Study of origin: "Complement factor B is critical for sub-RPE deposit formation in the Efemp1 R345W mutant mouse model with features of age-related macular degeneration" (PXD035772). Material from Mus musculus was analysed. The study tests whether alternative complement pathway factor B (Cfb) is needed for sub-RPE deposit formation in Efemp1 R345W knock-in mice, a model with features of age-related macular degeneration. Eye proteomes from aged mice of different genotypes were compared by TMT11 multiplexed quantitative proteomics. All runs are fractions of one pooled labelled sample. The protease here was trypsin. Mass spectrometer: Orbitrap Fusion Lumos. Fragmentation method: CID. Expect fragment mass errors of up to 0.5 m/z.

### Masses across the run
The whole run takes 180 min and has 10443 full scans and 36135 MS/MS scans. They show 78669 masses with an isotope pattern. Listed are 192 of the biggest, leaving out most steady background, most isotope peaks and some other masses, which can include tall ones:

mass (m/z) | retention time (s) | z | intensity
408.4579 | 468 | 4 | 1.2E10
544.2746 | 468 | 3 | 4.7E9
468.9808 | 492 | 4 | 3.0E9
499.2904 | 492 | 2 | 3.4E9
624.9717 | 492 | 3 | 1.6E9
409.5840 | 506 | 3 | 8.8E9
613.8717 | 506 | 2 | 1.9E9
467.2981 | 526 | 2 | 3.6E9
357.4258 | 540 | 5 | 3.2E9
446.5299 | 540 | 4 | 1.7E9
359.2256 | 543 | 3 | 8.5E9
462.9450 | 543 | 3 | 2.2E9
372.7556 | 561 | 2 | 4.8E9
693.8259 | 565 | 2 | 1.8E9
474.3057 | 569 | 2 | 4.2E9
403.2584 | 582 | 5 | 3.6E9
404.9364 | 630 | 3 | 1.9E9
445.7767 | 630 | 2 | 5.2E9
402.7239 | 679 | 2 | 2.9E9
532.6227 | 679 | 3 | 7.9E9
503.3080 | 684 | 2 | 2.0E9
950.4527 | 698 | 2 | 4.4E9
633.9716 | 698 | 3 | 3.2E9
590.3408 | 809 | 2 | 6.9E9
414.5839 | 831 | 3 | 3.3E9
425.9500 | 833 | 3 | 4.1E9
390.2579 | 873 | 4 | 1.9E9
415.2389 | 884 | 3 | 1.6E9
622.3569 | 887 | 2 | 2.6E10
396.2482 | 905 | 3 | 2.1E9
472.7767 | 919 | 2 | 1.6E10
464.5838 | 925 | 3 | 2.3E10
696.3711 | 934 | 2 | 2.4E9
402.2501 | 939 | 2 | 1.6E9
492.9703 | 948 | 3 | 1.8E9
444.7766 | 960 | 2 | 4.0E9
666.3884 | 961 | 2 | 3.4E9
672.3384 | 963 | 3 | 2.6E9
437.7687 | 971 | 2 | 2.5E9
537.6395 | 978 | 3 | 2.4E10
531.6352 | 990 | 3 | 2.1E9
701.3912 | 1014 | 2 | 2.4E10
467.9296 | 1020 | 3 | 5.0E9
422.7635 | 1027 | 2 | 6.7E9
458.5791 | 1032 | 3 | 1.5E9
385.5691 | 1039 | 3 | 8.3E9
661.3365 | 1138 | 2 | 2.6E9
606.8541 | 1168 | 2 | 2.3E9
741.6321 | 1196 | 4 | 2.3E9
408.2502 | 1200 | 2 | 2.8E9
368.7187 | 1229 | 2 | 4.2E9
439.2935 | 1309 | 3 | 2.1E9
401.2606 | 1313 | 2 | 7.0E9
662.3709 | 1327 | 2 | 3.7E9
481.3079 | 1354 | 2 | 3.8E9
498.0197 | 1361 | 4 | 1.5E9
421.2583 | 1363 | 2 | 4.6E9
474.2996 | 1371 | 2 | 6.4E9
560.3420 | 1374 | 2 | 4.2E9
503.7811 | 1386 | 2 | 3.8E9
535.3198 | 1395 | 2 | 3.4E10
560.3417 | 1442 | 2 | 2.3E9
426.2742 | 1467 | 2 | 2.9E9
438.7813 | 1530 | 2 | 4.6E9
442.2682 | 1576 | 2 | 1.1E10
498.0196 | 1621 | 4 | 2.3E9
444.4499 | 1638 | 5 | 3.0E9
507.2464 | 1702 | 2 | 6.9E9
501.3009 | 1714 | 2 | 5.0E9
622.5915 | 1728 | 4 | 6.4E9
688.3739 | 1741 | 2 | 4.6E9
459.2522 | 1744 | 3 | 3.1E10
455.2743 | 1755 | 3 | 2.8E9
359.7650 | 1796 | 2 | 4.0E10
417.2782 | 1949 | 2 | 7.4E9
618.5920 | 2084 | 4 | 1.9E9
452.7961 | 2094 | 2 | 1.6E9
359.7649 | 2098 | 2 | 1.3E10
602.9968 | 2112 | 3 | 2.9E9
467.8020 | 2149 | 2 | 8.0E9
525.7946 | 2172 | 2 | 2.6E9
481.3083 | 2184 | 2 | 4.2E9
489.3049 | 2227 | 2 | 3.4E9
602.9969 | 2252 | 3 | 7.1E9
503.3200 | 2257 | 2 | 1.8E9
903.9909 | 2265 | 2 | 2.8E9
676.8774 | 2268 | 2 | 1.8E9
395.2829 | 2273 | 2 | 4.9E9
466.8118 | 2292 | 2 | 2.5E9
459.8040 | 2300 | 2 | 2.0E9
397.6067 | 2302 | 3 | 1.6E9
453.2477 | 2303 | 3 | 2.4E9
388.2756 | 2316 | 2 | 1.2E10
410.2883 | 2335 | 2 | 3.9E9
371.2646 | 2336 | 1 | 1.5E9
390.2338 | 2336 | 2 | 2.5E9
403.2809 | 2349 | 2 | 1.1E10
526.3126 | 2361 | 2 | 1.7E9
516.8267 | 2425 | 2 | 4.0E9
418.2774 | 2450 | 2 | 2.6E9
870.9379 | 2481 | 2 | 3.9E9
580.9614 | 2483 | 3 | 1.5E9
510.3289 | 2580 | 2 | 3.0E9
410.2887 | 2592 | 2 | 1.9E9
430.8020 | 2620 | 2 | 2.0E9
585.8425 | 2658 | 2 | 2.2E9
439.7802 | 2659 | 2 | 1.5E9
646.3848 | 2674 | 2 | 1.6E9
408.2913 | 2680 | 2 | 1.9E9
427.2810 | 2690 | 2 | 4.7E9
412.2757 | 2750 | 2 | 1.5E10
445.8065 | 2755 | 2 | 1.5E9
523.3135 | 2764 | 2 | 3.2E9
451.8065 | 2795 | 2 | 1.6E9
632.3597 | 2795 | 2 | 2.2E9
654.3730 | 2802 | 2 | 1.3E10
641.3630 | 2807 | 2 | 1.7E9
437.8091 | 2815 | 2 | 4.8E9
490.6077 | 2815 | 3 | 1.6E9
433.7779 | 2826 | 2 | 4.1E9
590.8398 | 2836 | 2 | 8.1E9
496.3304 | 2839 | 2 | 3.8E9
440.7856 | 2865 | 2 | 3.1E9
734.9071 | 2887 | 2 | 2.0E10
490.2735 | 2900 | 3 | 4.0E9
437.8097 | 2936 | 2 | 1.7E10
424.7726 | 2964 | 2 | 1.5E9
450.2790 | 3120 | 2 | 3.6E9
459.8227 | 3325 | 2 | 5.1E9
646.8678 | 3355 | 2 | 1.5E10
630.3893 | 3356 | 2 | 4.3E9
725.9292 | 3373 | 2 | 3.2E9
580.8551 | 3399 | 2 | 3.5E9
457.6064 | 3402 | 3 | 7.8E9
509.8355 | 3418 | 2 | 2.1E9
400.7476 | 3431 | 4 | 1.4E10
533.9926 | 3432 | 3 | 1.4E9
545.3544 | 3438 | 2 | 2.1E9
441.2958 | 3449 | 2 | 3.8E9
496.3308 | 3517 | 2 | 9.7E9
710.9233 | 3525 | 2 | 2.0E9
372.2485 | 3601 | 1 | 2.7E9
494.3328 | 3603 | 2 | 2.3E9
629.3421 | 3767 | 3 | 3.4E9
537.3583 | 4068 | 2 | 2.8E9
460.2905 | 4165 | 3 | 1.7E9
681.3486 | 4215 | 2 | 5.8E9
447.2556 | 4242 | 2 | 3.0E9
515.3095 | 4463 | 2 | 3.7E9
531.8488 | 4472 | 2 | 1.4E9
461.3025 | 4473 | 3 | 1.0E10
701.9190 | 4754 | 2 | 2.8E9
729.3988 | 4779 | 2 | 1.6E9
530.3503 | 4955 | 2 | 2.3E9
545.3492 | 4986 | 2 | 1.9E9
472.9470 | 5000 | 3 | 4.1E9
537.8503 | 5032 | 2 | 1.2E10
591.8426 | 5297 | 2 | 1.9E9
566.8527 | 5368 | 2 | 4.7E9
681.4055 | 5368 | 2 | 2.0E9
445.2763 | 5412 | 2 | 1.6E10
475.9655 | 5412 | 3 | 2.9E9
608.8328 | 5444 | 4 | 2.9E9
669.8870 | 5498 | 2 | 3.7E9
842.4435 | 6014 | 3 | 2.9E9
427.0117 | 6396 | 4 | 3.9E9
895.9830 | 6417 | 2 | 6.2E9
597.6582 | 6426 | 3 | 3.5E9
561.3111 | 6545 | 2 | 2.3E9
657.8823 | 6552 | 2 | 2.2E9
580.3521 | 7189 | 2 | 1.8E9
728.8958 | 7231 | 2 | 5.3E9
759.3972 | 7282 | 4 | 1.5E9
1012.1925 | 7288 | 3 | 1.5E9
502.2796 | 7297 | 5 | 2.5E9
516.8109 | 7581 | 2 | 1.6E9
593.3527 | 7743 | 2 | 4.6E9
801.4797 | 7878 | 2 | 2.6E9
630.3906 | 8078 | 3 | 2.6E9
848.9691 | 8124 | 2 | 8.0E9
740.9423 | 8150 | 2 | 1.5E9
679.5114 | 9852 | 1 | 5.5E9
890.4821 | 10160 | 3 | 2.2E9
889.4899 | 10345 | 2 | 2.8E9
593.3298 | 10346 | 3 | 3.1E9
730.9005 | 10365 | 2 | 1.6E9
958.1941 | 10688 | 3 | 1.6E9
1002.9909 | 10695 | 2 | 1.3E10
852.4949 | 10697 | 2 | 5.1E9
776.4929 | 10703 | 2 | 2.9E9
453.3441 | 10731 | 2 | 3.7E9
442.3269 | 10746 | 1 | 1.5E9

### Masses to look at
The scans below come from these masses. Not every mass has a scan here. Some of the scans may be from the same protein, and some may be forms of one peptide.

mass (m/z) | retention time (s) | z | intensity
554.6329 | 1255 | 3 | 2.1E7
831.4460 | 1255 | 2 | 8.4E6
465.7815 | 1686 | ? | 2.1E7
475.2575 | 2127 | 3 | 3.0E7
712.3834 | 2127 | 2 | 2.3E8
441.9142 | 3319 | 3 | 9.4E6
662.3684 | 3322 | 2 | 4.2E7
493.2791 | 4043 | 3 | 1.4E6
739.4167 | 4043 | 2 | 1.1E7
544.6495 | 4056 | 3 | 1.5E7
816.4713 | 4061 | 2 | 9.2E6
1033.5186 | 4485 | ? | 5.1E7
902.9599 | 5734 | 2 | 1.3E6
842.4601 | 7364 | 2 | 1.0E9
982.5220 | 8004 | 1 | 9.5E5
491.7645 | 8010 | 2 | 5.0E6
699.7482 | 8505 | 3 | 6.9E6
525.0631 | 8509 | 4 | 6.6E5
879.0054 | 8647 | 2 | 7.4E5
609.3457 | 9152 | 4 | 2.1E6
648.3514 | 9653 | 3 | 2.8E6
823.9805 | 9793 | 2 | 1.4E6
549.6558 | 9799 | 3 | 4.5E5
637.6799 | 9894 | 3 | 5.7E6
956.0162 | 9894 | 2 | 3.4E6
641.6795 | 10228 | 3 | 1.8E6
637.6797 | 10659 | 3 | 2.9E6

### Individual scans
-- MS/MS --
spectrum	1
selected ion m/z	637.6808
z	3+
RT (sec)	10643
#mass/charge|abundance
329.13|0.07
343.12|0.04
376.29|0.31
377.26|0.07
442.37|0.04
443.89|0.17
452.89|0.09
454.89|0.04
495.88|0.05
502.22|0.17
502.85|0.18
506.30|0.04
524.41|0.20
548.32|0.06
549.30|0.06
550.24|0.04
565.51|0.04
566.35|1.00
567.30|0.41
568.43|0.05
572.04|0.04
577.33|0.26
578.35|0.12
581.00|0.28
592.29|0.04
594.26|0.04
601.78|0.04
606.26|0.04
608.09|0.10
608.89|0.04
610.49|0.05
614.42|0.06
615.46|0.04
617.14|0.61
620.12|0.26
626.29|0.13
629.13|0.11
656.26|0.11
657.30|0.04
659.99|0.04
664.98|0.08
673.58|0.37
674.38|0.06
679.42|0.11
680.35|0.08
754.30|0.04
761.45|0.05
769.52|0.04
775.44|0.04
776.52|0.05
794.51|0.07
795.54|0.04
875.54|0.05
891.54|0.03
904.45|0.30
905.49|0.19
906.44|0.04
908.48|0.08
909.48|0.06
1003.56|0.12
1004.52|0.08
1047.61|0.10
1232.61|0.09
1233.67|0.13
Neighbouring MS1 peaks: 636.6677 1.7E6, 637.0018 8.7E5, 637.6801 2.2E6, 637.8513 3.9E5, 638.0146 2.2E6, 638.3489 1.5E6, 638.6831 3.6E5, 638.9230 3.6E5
Sequences that fit:
  [+229.1629]-EFAPTEVNDIW[+3.9949]K[+229.1629], fairly high
From: Kelch-like protein 41 (Klhl41, A2AUC9)
Peak labels: y1 376.29; y1 isotope 377.26; b6-18^2 443.89; b6^2 452.89; y5^2 454.89; b7^2 502.22; b2 506.30; y2-18 548.32; y2 566.35; y2 isotope 567.30; b3 577.33; b3 isotope 578.35; b9-18^2 608.09; b9^2 617.14; b10^2 673.58; y3 679.42; b5 775.44; y4-18 776.52; y4 794.51; y4 isotope 795.54; y5-17 891.54; b6 904.45; b6 isotope 905.49; y5 908.48; b7 1003.56; b7 isotope 1004.52; b9 1232.61

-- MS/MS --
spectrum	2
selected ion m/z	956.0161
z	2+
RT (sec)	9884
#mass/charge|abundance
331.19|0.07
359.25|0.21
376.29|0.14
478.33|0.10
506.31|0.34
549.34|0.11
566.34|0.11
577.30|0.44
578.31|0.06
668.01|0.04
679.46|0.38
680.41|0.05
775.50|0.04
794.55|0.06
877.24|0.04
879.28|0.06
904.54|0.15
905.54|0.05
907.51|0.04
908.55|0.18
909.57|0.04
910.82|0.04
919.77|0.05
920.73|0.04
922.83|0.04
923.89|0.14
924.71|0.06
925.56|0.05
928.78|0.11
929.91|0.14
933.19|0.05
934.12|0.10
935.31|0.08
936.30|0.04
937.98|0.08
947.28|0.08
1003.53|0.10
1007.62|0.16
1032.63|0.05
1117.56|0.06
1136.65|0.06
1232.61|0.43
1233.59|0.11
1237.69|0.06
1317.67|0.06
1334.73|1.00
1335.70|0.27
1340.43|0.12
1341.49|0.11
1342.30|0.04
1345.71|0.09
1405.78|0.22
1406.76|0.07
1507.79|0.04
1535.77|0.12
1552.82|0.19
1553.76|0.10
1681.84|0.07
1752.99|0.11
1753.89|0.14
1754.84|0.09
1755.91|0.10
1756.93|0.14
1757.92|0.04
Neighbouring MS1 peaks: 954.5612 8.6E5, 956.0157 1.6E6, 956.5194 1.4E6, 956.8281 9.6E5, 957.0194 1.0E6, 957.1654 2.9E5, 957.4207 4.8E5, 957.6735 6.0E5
Same neutral mass as scan 1, at another charge, but 13 min earlier. Recurring here: scan 1's b6, b7, b9, y1, y2, y3, y4 and y5.
Sequences that fit:
  [+229.1629]-EFAPTEVNDIW[+3.9949]K[+229.1629], fairly high
From: Kelch-like protein 41 (Klhl41, A2AUC9)
Peak labels: a1 331.19; b1 359.25; y1 376.29; a2 478.33; b2 506.31; a3 or y2-17 549.34; y2 566.34; b3 577.30; b3 isotope 578.31; y9^2 668.01; y3 679.46; y3 isotope 680.41; b5 775.50; y4 794.55; b6 904.54; b6 isotope 905.54; y5 908.55; y5 isotope 909.57; precursor-18^2 947.28; b7 1003.53; y6 1007.62; b8 1117.56; y7 1136.65; b9 1232.61; b9 isotope 1233.59; y8 1237.69; y9 1334.73; y9 isotope 1335.70; b10 1345.71; y10 1405.78; y10 isotope 1406.76; a11 1507.79; b11 1535.77; y11 1552.82; y11 isotope 1553.76

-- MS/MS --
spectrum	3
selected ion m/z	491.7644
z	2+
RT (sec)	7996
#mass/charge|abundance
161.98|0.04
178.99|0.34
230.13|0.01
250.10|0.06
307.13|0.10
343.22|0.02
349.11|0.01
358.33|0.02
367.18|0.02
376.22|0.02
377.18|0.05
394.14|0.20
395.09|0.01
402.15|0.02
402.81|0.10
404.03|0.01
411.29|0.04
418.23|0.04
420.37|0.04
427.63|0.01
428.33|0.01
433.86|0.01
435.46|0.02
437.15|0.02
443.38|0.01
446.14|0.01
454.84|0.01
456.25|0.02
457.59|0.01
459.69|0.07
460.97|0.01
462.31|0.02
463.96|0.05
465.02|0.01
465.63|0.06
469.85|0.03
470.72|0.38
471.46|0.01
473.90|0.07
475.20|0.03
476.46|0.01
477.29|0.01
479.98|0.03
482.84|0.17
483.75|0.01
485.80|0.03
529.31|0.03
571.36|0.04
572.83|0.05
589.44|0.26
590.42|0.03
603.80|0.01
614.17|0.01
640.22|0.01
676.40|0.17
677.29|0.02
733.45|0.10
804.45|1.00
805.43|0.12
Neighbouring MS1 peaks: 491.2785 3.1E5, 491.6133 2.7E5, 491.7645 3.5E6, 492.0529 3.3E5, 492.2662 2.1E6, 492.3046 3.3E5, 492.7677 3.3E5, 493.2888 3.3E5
Sequences that fit:
  [+229.1629]-LFVSGAC[+57.0215], high
From: Guanine nucleotide-binding protein G(I)/G(S)/G(T) subunit beta-1 (Gnb1, P62874)
Peak labels: y1-17 161.98; y1 178.99; y2 250.10; y3 307.13; b1 343.22; y4-18 376.22; y4 394.14; y4 isotope 395.09; y5-18 475.20; precursor-18^2 482.84; b3-18 571.36; b3 589.44; b3 isotope 590.42; b4 676.40; b4 isotope 677.29; b5 733.45; b6 804.45; b6 isotope 805.43

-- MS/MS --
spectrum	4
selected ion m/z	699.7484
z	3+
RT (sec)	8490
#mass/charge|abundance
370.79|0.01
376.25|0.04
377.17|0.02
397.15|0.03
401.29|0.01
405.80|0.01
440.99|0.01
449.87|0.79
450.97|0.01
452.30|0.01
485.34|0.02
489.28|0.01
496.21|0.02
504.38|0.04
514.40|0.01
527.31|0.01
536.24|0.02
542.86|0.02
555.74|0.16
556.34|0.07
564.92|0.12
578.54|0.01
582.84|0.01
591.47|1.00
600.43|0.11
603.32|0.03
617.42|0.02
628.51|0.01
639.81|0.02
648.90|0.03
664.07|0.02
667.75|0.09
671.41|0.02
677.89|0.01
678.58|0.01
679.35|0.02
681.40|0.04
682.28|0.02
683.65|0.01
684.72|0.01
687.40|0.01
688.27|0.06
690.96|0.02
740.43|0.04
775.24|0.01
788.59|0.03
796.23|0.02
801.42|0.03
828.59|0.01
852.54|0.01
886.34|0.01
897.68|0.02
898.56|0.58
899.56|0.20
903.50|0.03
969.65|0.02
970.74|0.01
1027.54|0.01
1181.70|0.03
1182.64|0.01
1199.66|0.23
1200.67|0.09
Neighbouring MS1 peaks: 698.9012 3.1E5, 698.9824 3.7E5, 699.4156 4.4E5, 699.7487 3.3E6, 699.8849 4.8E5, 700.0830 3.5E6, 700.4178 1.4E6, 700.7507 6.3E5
Sequences that fit:
  [+229.1629]-PVTTSLAQTAPPSLQK[+229.1629], high
From: Nascent polypeptide-associated complex subunit alpha, muscle-specific form (Naca, P70670)
Peak labels: y1 376.25; y6^2 449.87; y2 504.38; b9-18^2 555.74; b9^2 564.92; b10-18^2 591.47; y3 617.42; b11^2 648.90; b14-18^2 788.59; y5 801.42; y6 898.56; y7 969.65; y7 isotope 970.74; b10 1199.66; b10 isotope 1200.67

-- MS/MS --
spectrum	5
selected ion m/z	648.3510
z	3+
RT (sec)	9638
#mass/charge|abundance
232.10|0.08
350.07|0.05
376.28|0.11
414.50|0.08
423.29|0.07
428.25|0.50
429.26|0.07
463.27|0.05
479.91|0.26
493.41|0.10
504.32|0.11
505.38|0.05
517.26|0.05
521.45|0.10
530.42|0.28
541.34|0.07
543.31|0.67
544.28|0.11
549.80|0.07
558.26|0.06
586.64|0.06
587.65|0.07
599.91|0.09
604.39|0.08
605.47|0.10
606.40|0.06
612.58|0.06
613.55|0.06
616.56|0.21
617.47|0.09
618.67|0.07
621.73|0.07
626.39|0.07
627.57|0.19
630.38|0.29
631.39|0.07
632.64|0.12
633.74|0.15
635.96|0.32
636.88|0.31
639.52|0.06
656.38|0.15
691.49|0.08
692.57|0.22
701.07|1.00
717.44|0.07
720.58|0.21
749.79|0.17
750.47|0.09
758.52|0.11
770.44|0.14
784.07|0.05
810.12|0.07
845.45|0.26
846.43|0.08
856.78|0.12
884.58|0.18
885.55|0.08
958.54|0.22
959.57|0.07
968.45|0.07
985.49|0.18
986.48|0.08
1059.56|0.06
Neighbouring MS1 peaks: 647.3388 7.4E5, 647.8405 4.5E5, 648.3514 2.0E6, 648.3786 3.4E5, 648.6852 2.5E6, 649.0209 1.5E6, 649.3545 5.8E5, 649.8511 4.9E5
Sequences that fit:
  [+229.1629]-DATLSQITNNIDPVGR, high
From: Guanine nucleotide-binding protein G(I)/G(S)/G(T) subunit beta-1 (Gnb1, P62874)
Peak labels: y2 232.10; y4 428.25; y4 isotope 429.26; b7^2 479.91; y9^2 493.41; b3 517.26; b8-18^2 521.45; b8^2 530.42; y5 543.31; y5 isotope 544.28; y10^2 549.80; b4 630.38; b4 isotope 631.39; y6 656.38; b11^2 701.07; b5 717.44; b12^2 758.52; y7 770.44; b6 845.45; b6 isotope 846.43; b14^2 856.78; y8 884.58; y8 isotope 885.55; b7 958.54; b7 isotope 959.57; y9-17 968.45; y9 985.49; y9 isotope 986.48; b8 1059.56

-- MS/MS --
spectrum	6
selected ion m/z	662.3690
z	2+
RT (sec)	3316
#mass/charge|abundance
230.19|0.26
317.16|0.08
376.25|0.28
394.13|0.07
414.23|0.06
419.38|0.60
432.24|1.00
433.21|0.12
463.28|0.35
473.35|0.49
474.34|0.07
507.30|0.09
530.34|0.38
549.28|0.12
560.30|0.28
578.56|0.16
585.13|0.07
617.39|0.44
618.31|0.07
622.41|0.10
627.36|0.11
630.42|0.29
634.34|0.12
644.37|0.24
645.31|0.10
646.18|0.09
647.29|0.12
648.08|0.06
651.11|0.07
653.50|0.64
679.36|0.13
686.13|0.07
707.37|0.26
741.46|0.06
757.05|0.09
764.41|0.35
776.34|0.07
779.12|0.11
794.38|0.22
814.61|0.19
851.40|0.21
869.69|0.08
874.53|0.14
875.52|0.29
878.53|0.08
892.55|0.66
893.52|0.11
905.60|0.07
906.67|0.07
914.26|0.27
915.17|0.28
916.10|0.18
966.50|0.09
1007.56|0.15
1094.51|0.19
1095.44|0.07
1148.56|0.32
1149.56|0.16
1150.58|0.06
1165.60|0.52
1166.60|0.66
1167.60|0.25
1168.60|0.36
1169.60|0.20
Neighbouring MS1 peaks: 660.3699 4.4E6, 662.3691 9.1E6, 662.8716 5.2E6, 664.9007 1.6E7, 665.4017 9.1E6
Sequences that fit:
  [+229.1629]-SDQFSGPK[+229.1629], high
From: PAT complex subunit CCDC47 (Ccdc47, Q9D024)
Peak labels: b1 317.16; y1 376.25; b2-18 414.23; b2 432.24; b2 isotope 433.21; y2 473.35; y2 isotope 474.34; y3 530.34; b3 560.30; y4 617.39; y4 isotope 618.31; precursor-18^2 653.50; a4 679.36; b4 707.37; y5 764.41; b5-18 776.34; b5 794.38; b6 851.40; y6-18 874.53; y6-17 875.52; y6 892.55; y6 isotope 893.52; y7 1007.56

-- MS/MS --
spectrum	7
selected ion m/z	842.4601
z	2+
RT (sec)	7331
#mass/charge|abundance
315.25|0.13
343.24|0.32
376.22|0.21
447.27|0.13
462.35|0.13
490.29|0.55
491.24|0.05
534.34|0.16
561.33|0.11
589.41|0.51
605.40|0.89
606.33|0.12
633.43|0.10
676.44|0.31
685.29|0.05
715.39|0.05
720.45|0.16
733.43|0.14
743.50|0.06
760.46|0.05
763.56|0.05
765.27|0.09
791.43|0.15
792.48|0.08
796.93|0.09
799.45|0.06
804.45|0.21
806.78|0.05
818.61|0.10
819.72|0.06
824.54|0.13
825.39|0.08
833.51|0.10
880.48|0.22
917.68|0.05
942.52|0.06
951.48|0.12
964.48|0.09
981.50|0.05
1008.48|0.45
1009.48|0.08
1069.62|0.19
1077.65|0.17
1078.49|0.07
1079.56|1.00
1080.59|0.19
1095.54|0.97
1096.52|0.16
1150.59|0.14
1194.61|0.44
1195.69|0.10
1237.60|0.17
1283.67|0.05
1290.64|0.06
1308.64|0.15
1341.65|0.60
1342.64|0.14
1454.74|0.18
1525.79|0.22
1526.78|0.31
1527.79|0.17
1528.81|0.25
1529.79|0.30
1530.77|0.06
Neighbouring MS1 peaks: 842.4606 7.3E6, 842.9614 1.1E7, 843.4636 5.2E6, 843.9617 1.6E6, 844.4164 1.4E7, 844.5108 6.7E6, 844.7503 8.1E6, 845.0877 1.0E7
Relative to scan 3, the neutral mass is about 701.39 Da heavier. The peaks in common include scan 3's b1, b3, b4, b5 and b6. Moved by the same mass: scan 3's y1 to 880.48 (y6 here), y2 to 951.48 (y7 here), y3 to 1008.48 (y8 here), y4 to 1095.54 (y9 here).
Sequences that fit:
  [+229.1629]-LFVSGAC[+57.0215]DASAK[+229.1629], high
From: Guanine nucleotide-binding protein G(I)/G(S)/G(T) subunit beta-1 (Gnb1, P62874)
Peak labels: a1 315.25; b1 343.24; y1 376.22; y2 447.27; a2 462.35; b2 490.29; b2 isotope 491.24; y3 534.34; a3 561.33; b3 589.41; y4 605.40; y4 isotope 606.33; b4 676.44; b5-18 715.39; y5 720.45; b5 733.43; b6 804.45; precursor-18^2 833.51; y6 880.48; y7 951.48; b7 964.48; y8 1008.48; y8 isotope 1009.48; b8 1079.56; b8 isotope 1080.59; y9 1095.54; y9 isotope 1096.52; b9 1150.59; y10 1194.61; y10 isotope 1195.69; b10 1237.60; b11-18 1290.64; b11 1308.64; y11 1341.65; y11 isotope 1342.64

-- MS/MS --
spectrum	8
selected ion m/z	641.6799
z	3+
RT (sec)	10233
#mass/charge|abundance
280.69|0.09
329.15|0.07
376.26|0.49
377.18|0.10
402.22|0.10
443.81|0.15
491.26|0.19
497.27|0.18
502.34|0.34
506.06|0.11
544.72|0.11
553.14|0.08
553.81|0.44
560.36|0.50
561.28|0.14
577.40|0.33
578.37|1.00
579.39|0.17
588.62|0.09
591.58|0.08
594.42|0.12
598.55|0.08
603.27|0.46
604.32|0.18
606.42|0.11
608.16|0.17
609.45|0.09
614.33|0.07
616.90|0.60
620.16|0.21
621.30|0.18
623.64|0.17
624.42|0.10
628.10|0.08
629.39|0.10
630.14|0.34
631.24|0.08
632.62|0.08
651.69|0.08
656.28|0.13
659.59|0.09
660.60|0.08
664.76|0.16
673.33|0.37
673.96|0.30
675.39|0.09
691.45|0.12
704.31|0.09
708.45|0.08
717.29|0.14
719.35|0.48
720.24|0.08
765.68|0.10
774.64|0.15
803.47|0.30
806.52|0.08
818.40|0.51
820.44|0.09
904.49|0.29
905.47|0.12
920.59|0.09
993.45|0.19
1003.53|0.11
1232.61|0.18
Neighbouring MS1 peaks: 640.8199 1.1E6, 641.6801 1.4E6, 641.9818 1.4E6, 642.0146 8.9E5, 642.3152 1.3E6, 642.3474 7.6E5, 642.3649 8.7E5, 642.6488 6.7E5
Against scan 1, this peptide measures about 12.00 Da heavier. Recurring here: scan 1's b3, b6, b7, b7^2, b9, b9^2, b10^2 and y1. Moved by the same mass: scan 1's y2 to 578.37, y3 to 691.45, y4 to 806.52, y5 to 920.59.
Sequences that fit:
  [+229.1629]-EFAPTEVNDIW[+15.9949]K[+229.1629], fairly high
From: Kelch-like protein 41 (Klhl41, A2AUC9)
Peak labels: y1 376.26; y1 isotope 377.18; b6-18^2 443.81; b7^2 502.34; y2-18 560.36; y2-18 isotope 561.28; b3 577.40; y2 578.37; y2 isotope 579.39; b9^2 616.90; b4-18 656.28; b10^2 673.33; y9^2 673.96; y3 691.45; y4 806.52; b6 904.49; b6 isotope 905.47; y5 920.59; b7 1003.53; b9 1232.61

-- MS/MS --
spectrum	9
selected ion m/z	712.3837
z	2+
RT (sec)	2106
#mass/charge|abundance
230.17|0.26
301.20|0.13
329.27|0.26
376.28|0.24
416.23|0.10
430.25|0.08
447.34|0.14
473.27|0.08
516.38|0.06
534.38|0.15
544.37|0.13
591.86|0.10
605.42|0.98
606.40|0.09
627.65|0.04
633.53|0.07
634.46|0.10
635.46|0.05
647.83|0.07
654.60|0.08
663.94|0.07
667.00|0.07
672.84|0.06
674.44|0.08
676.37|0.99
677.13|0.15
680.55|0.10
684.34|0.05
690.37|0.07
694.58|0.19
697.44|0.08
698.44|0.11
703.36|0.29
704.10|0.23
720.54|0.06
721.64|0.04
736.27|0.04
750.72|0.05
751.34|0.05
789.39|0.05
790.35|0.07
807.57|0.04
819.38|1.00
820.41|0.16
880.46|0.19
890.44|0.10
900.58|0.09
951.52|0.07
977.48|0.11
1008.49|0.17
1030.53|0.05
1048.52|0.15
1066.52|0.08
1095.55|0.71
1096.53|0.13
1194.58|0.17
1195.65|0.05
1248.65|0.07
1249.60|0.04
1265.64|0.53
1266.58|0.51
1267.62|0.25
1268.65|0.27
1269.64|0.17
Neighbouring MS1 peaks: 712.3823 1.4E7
Against scan 7, this peptide measures about 260.15 Da lighter. Recurring here: that scan's y2, y3, y4, y5, y6, y7, y8 and y9. Moved by the same mass: that scan's b3 to 329.27 (b1 here), b4 to 416.23 (b2 here), b5 to 473.27 (b3 here), b6 to 544.37 (b4 here), b8 to 819.38 (b6 here).
Sequences that fit:
  [+229.1629]-VSGAC[+57.0215]DASAK[+229.1629], high
From: Guanine nucleotide-binding protein G(I)/G(S)/G(T) subunit beta-1 (Gnb1, P62874)
Peak labels: a1 301.20; b1 329.27; y1 376.28; b2 416.23; y2-17 430.25; y2 447.34; b3 473.27; y3 534.38; b4 544.37; y4 605.42; y4 isotope 606.40; a5 676.37; y5 720.54; b6 819.38; b6 isotope 820.41; y6 880.46; b7 890.44; y7 951.52; b8 977.48; y8 1008.49; b9-18 1030.53; b9 1048.52; y9 1095.55; y9 isotope 1096.53

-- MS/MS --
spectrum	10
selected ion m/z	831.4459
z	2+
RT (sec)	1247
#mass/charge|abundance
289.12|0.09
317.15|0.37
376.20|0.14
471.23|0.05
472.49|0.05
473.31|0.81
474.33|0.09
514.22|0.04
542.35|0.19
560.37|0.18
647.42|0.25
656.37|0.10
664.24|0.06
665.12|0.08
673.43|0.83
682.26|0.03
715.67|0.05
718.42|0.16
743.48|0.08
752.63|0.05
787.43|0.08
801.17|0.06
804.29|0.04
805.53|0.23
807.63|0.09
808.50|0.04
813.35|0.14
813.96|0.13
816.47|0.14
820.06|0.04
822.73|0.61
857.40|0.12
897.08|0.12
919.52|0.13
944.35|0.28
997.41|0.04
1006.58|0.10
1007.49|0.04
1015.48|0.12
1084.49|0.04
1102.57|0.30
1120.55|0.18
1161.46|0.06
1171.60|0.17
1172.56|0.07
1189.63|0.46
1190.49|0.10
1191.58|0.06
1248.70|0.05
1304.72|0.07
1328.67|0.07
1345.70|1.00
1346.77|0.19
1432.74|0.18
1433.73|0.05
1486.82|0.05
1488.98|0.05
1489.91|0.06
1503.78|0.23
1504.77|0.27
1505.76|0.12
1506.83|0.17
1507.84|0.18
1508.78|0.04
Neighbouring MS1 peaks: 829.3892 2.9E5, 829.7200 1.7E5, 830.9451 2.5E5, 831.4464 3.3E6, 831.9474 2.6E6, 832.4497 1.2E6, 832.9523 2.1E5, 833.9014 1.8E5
Sequences that fit:
  [+229.1629]-SPGANSNSASSPK[+229.1629], high
From: Nascent polypeptide-associated complex subunit alpha, muscle-specific form (Naca, P70670)
Peak labels: a1 289.12; b1 317.15; y1 376.20; b3 471.23; y2 473.31; y2 isotope 474.33; a4 514.22; b4 542.35; y3 560.37; y4 647.42; b5 656.37; y12^2 673.43; y5 718.42; b6 743.48; y6-18 787.43; y6 805.53; precursor-18^2 822.73; b7 857.40; y7 919.52; b8 944.35; b9-18 997.41; y8 1006.58; y8 isotope 1007.49; b9 1015.48; b10-18 1084.49; b10 1102.57; y9 1120.55; b11-18 1171.60; b11 1189.63; b11 isotope 1190.49; y11 1248.70; y12-17 1328.67; y12 1345.70; y12 isotope 1346.77

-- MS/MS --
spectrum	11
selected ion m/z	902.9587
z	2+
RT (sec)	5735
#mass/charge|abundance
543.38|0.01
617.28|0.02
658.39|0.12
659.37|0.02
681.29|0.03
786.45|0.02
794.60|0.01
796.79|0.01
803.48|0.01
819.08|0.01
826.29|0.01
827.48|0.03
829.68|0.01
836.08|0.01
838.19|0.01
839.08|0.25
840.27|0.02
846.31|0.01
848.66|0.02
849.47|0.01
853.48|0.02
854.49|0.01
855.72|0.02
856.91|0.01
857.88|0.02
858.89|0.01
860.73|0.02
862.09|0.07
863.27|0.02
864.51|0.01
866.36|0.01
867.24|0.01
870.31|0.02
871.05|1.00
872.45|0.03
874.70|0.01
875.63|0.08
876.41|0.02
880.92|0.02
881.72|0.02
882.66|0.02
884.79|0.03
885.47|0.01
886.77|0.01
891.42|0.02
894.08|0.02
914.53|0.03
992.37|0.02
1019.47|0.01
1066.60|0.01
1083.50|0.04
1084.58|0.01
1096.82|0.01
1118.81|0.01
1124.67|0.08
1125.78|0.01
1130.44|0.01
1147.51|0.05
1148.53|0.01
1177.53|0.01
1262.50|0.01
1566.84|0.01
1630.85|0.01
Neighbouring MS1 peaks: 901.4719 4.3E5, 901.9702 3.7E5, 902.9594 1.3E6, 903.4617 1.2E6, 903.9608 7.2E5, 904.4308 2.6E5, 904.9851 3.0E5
Sequences that fit:
  [+229.1629]-TVLDQQPIPM[+15.9949]M[+15.9949]DR, fairly high
From: Rod cGMP-specific 3',5'-cyclic phosphodiesterase subunit beta (Pde6b, P23440)
Peak labels: b4 658.39; b4 isotope 659.37; y5 681.29; y7 891.42; b6 914.53; b8 1124.67; b8 isotope 1125.78; y9 1147.51; y9 isotope 1148.53

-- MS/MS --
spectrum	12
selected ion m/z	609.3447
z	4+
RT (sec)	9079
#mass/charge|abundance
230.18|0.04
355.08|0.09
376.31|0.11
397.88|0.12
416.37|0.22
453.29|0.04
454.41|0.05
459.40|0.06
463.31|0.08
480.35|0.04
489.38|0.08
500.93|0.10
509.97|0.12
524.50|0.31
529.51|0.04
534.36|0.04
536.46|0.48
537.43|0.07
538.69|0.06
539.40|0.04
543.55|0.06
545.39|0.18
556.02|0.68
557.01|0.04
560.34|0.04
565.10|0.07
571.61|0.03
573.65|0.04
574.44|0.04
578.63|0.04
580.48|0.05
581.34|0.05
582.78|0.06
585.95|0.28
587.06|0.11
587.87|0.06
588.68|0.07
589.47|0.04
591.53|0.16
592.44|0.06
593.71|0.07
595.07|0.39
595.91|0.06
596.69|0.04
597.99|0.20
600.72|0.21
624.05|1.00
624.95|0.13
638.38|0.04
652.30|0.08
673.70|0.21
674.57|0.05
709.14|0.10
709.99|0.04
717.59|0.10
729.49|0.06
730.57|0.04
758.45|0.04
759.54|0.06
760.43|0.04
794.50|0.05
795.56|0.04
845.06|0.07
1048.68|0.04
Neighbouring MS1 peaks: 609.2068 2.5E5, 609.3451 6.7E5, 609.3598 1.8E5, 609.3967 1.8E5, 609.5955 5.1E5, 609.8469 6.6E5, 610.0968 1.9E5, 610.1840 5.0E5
Sequences that fit:
  [+229.1629]-ETSLEGATAVPLEIPPSHK[+229.1629], high
From: Nascent polypeptide-associated complex subunit alpha, muscle-specific form (Naca, P70670)
Peak labels: y1 376.31; y5^2 397.88; y9^3 416.37; b8^2 or y7-18^2 509.97; y13-18^3 524.50; b9-18^2 536.46; b9^2 545.39; b10-18^2 585.95; b10^2 595.07; y9^2 624.05; y10^2 673.70; y11^2 709.14; y12^2 759.54; y5 794.50

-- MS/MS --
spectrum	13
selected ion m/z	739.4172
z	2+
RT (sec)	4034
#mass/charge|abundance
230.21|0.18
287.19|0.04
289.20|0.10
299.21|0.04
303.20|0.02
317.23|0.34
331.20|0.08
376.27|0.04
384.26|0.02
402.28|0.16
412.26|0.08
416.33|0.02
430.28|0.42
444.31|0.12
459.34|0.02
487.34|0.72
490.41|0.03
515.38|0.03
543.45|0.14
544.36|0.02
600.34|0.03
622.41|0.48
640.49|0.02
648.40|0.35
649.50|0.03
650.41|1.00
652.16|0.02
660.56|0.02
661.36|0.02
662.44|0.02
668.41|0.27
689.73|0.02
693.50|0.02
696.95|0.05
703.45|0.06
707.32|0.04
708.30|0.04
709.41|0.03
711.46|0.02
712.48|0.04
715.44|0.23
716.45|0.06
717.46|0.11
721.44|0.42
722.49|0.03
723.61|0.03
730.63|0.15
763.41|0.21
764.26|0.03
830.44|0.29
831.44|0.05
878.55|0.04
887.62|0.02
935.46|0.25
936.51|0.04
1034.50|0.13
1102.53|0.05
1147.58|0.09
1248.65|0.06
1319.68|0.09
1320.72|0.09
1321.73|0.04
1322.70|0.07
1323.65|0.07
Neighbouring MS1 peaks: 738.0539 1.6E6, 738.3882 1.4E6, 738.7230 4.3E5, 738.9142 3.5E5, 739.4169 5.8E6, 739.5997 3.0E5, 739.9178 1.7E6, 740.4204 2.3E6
Sequences that fit:
  [+229.1629]-TLVGDDGTNK[+229.1629], high
From: PAT complex subunit CCDC47 (Ccdc47, Q9D024)
Peak labels: a1 303.20; b1 331.20; y1 376.27; a2 416.33; b2 444.31; y2 490.41; a3 515.38; b3 543.45; b3 isotope 544.36; b4 600.34; y4 648.40; y4 isotope 649.50; b5 715.44; b5 isotope 716.45; precursor-18^2 730.63; y5 763.41; y5 isotope 764.26; b6 830.44; b6 isotope 831.44; y6 878.55; y7 935.46; y7 isotope 936.51; y8 1034.50; b9 1102.53; y9 1147.58

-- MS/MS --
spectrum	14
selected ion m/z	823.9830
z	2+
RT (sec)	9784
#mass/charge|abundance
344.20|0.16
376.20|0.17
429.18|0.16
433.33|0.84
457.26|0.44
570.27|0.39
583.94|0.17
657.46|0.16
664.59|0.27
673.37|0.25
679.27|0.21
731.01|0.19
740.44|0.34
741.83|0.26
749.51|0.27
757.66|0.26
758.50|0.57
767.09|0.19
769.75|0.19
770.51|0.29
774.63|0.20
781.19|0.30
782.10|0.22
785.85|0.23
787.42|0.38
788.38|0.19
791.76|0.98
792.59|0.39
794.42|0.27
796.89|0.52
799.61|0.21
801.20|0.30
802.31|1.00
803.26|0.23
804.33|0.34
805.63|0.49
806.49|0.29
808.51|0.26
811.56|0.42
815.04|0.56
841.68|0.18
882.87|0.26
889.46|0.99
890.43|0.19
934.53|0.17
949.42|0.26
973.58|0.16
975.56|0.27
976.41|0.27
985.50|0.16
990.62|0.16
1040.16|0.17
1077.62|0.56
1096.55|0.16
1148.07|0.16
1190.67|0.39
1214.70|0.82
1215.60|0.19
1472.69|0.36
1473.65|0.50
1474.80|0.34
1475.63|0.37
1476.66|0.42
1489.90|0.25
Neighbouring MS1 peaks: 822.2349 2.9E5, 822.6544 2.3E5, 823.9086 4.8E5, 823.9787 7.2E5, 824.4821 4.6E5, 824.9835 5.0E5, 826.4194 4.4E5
Sequences that fit:
  [+229.1629]-NILSTPIMN[+0.9840]GK[+229.1629], high
From: Rod cGMP-specific 3',5'-cyclic phosphodiesterase subunit beta (Pde6b, P23440)
Peak labels: b1 344.20; y1 376.20; a2 429.18; y2 433.33; b2 457.26; b3 570.27; b4 657.46; y4 679.27; b5-18 740.44; b5 758.50; precursor-18^2 815.04; y6 889.46; y6 isotope 890.43; y7-17 973.58; y7 990.62; y8 1077.62; y9 1190.67; b9 1214.70; b9 isotope 1215.60

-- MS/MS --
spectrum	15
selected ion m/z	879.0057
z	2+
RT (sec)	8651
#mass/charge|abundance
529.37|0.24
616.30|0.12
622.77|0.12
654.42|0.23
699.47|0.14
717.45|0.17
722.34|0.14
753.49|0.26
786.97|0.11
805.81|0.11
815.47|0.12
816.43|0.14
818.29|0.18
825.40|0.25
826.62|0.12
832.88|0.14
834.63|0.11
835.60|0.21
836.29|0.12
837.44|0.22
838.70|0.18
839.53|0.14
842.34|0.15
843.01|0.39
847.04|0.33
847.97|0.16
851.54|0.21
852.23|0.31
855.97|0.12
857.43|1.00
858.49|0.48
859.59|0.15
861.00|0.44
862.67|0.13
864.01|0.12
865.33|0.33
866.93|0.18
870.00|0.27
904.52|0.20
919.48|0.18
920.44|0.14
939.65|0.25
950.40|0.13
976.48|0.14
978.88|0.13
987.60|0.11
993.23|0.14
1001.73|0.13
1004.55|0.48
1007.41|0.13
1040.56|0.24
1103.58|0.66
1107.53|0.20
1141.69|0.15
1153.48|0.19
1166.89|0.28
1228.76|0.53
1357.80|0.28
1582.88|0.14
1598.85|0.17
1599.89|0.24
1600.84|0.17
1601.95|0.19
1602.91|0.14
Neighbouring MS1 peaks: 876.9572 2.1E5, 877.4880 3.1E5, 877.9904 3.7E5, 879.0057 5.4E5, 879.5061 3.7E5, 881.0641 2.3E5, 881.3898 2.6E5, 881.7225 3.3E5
Sequences that fit:
  [+229.1629]-GLESTTGEVPVVAIR, high
From: Protein disulfide-isomerase A3 (Pdia3, P27773)
Peak labels: b3 529.37; b4 616.30; y6 654.42; b5-18 699.47; b5 717.45; y7 753.49; b7-18 857.43; b7-18 isotope 858.49; precursor-18^2 870.00; y9 939.65; b8 1004.55; y10 1040.56; b9 1103.58; y11 1141.69; y12 1228.76; y13 1357.80; b14 1582.88

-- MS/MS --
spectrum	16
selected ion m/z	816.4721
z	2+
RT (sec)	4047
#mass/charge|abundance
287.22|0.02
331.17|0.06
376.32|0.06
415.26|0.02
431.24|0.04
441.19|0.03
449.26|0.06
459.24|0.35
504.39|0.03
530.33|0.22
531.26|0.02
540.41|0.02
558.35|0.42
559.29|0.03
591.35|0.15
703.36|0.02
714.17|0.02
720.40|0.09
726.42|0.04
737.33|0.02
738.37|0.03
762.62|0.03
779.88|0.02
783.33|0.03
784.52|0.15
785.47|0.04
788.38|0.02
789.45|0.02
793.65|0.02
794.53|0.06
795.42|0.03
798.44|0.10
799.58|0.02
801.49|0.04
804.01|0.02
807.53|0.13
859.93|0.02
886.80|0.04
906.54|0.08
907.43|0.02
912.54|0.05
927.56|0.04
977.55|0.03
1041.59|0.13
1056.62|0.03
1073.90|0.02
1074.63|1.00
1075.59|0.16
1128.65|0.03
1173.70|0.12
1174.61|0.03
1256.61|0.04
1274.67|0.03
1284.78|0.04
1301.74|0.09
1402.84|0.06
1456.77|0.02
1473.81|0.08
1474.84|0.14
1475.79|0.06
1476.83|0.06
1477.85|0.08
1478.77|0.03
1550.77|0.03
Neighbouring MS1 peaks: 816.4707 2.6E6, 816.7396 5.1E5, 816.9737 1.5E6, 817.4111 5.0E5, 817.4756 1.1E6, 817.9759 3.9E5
Sequences that fit:
  [+229.1629]-TQVPASVESQK[+229.1629], high
From: BBSome complex member BBS4 (Bbs4, Q8C1Z7)
Peak labels: b1 331.17; y1 376.32; a2 431.24; b2-18 441.19; b2 459.24; y2 504.39; a3 530.33; b3-18 540.41; b3 558.35; b3 isotope 559.29; y3 591.35; y4-17 703.36; y4 720.40; b5 726.42; y5-18 801.49; precursor-18^2 807.53; y6 906.54; y6 isotope 907.43; b7 912.54; y7 977.55; b8 1041.59; y8-18 1056.62; y8 1074.63; y8 isotope 1075.59; b9 1128.65; y9 1173.70; y9 isotope 1174.61; b10 1256.61; y10-17 1284.78; y10 1301.74

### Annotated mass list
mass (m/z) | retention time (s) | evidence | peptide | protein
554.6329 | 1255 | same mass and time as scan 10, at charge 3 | [+229.1629]-SPGANSNSASSPK[+229.1629] | Naca
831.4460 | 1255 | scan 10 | [+229.1629]-SPGANSNSASSPK[+229.1629] | Naca
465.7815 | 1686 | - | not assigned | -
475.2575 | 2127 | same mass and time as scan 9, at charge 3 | [+229.1629]-VSGAC[+57.0215]DASAK[+229.1629] | Gnb1
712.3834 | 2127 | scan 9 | [+229.1629]-VSGAC[+57.0215]DASAK[+229.1629] | Gnb1
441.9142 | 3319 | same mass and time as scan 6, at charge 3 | [+229.1629]-SDQFSGPK[+229.1629] | Ccdc47
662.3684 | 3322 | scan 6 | [+229.1629]-SDQFSGPK[+229.1629] | Ccdc47
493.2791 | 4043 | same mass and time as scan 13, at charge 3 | [+229.1629]-TLVGDDGTNK[+229.1629] | Ccdc47
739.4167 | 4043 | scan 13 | [+229.1629]-TLVGDDGTNK[+229.1629] | Ccdc47
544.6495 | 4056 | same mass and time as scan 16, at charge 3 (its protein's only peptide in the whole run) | [+229.1629]-TQVPASVESQK[+229.1629] | Bbs4 (rests on one peptide)
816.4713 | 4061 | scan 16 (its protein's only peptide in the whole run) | [+229.1629]-TQVPASVESQK[+229.1629] | Bbs4 (rests on one peptide)
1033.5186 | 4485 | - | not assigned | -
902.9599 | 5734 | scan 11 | [+229.1629]-TVLDQQPIPM[+15.9949]M[+15.9949]DR | Pde6b
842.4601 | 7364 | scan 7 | [+229.1629]-LFVSGAC[+57.0215]DASAK[+229.1629] | Gnb1
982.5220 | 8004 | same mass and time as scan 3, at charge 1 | [+229.1629]-LFVSGAC[+57.0215] | Gnb1
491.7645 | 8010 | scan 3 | [+229.1629]-LFVSGAC[+57.0215] | Gnb1
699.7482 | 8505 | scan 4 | [+229.1629]-PVTTSLAQTAPPSLQK[+229.1629] | Naca
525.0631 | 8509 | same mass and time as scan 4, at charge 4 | [+229.1629]-PVTTSLAQTAPPSLQK[+229.1629] | Naca
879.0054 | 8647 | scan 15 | [+229.1629]-GLESTTGEVPVVAIR | Pdia3
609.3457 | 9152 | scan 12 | [+229.1629]-ETSLEGATAVPLEIPPSHK[+229.1629] | Naca
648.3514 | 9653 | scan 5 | [+229.1629]-DATLSQITNNIDPVGR | Gnb1
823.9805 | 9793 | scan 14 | [+229.1629]-NILSTPIMN[+0.9840]GK[+229.1629] | Pde6b
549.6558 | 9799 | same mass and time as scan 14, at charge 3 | [+229.1629]-NILSTPIMN[+0.9840]GK[+229.1629] | Pde6b
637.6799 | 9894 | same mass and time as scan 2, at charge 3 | [+229.1629]-EFAPTEVNDIW[+3.9949]K[+229.1629] | Klhl41
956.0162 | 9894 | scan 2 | [+229.1629]-EFAPTEVNDIW[+3.9949]K[+229.1629] | Klhl41
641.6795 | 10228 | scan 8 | [+229.1629]-EFAPTEVNDIW[+15.9949]K[+229.1629] | Klhl41
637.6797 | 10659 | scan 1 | [+229.1629]-EFAPTEVNDIW[+3.9949]K[+229.1629] | Klhl41

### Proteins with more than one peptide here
- Scans 3, 5, 7 and 9: 4 peptides of Guanine nucleotide-binding protein G(I)/G(S)/G(T) subunit beta-1 (Gnb1, P62874). These scans cover residues 27-42 and 198-209 of its 340 residues.
- Scans 4, 10 and 12: 3 peptides of Nascent polypeptide-associated complex subunit alpha, muscle-specific form (Naca, P70670). These scans cover residues 1444-1462, 1609-1624 and 1807-1819 of its 2187 residues.
- Scans 6 and 13: 2 peptides of PAT complex subunit CCDC47 (Ccdc47, Q9D024). These scans cover residues 180-189 and 334-341 of its 483 residues.
- Scans 11 and 14: 2 peptides of Rod cGMP-specific 3',5'-cyclic phosphodiesterase subunit beta (Pde6b, P23440). These scans cover residues 174-184 and 749-761 of its 856 residues.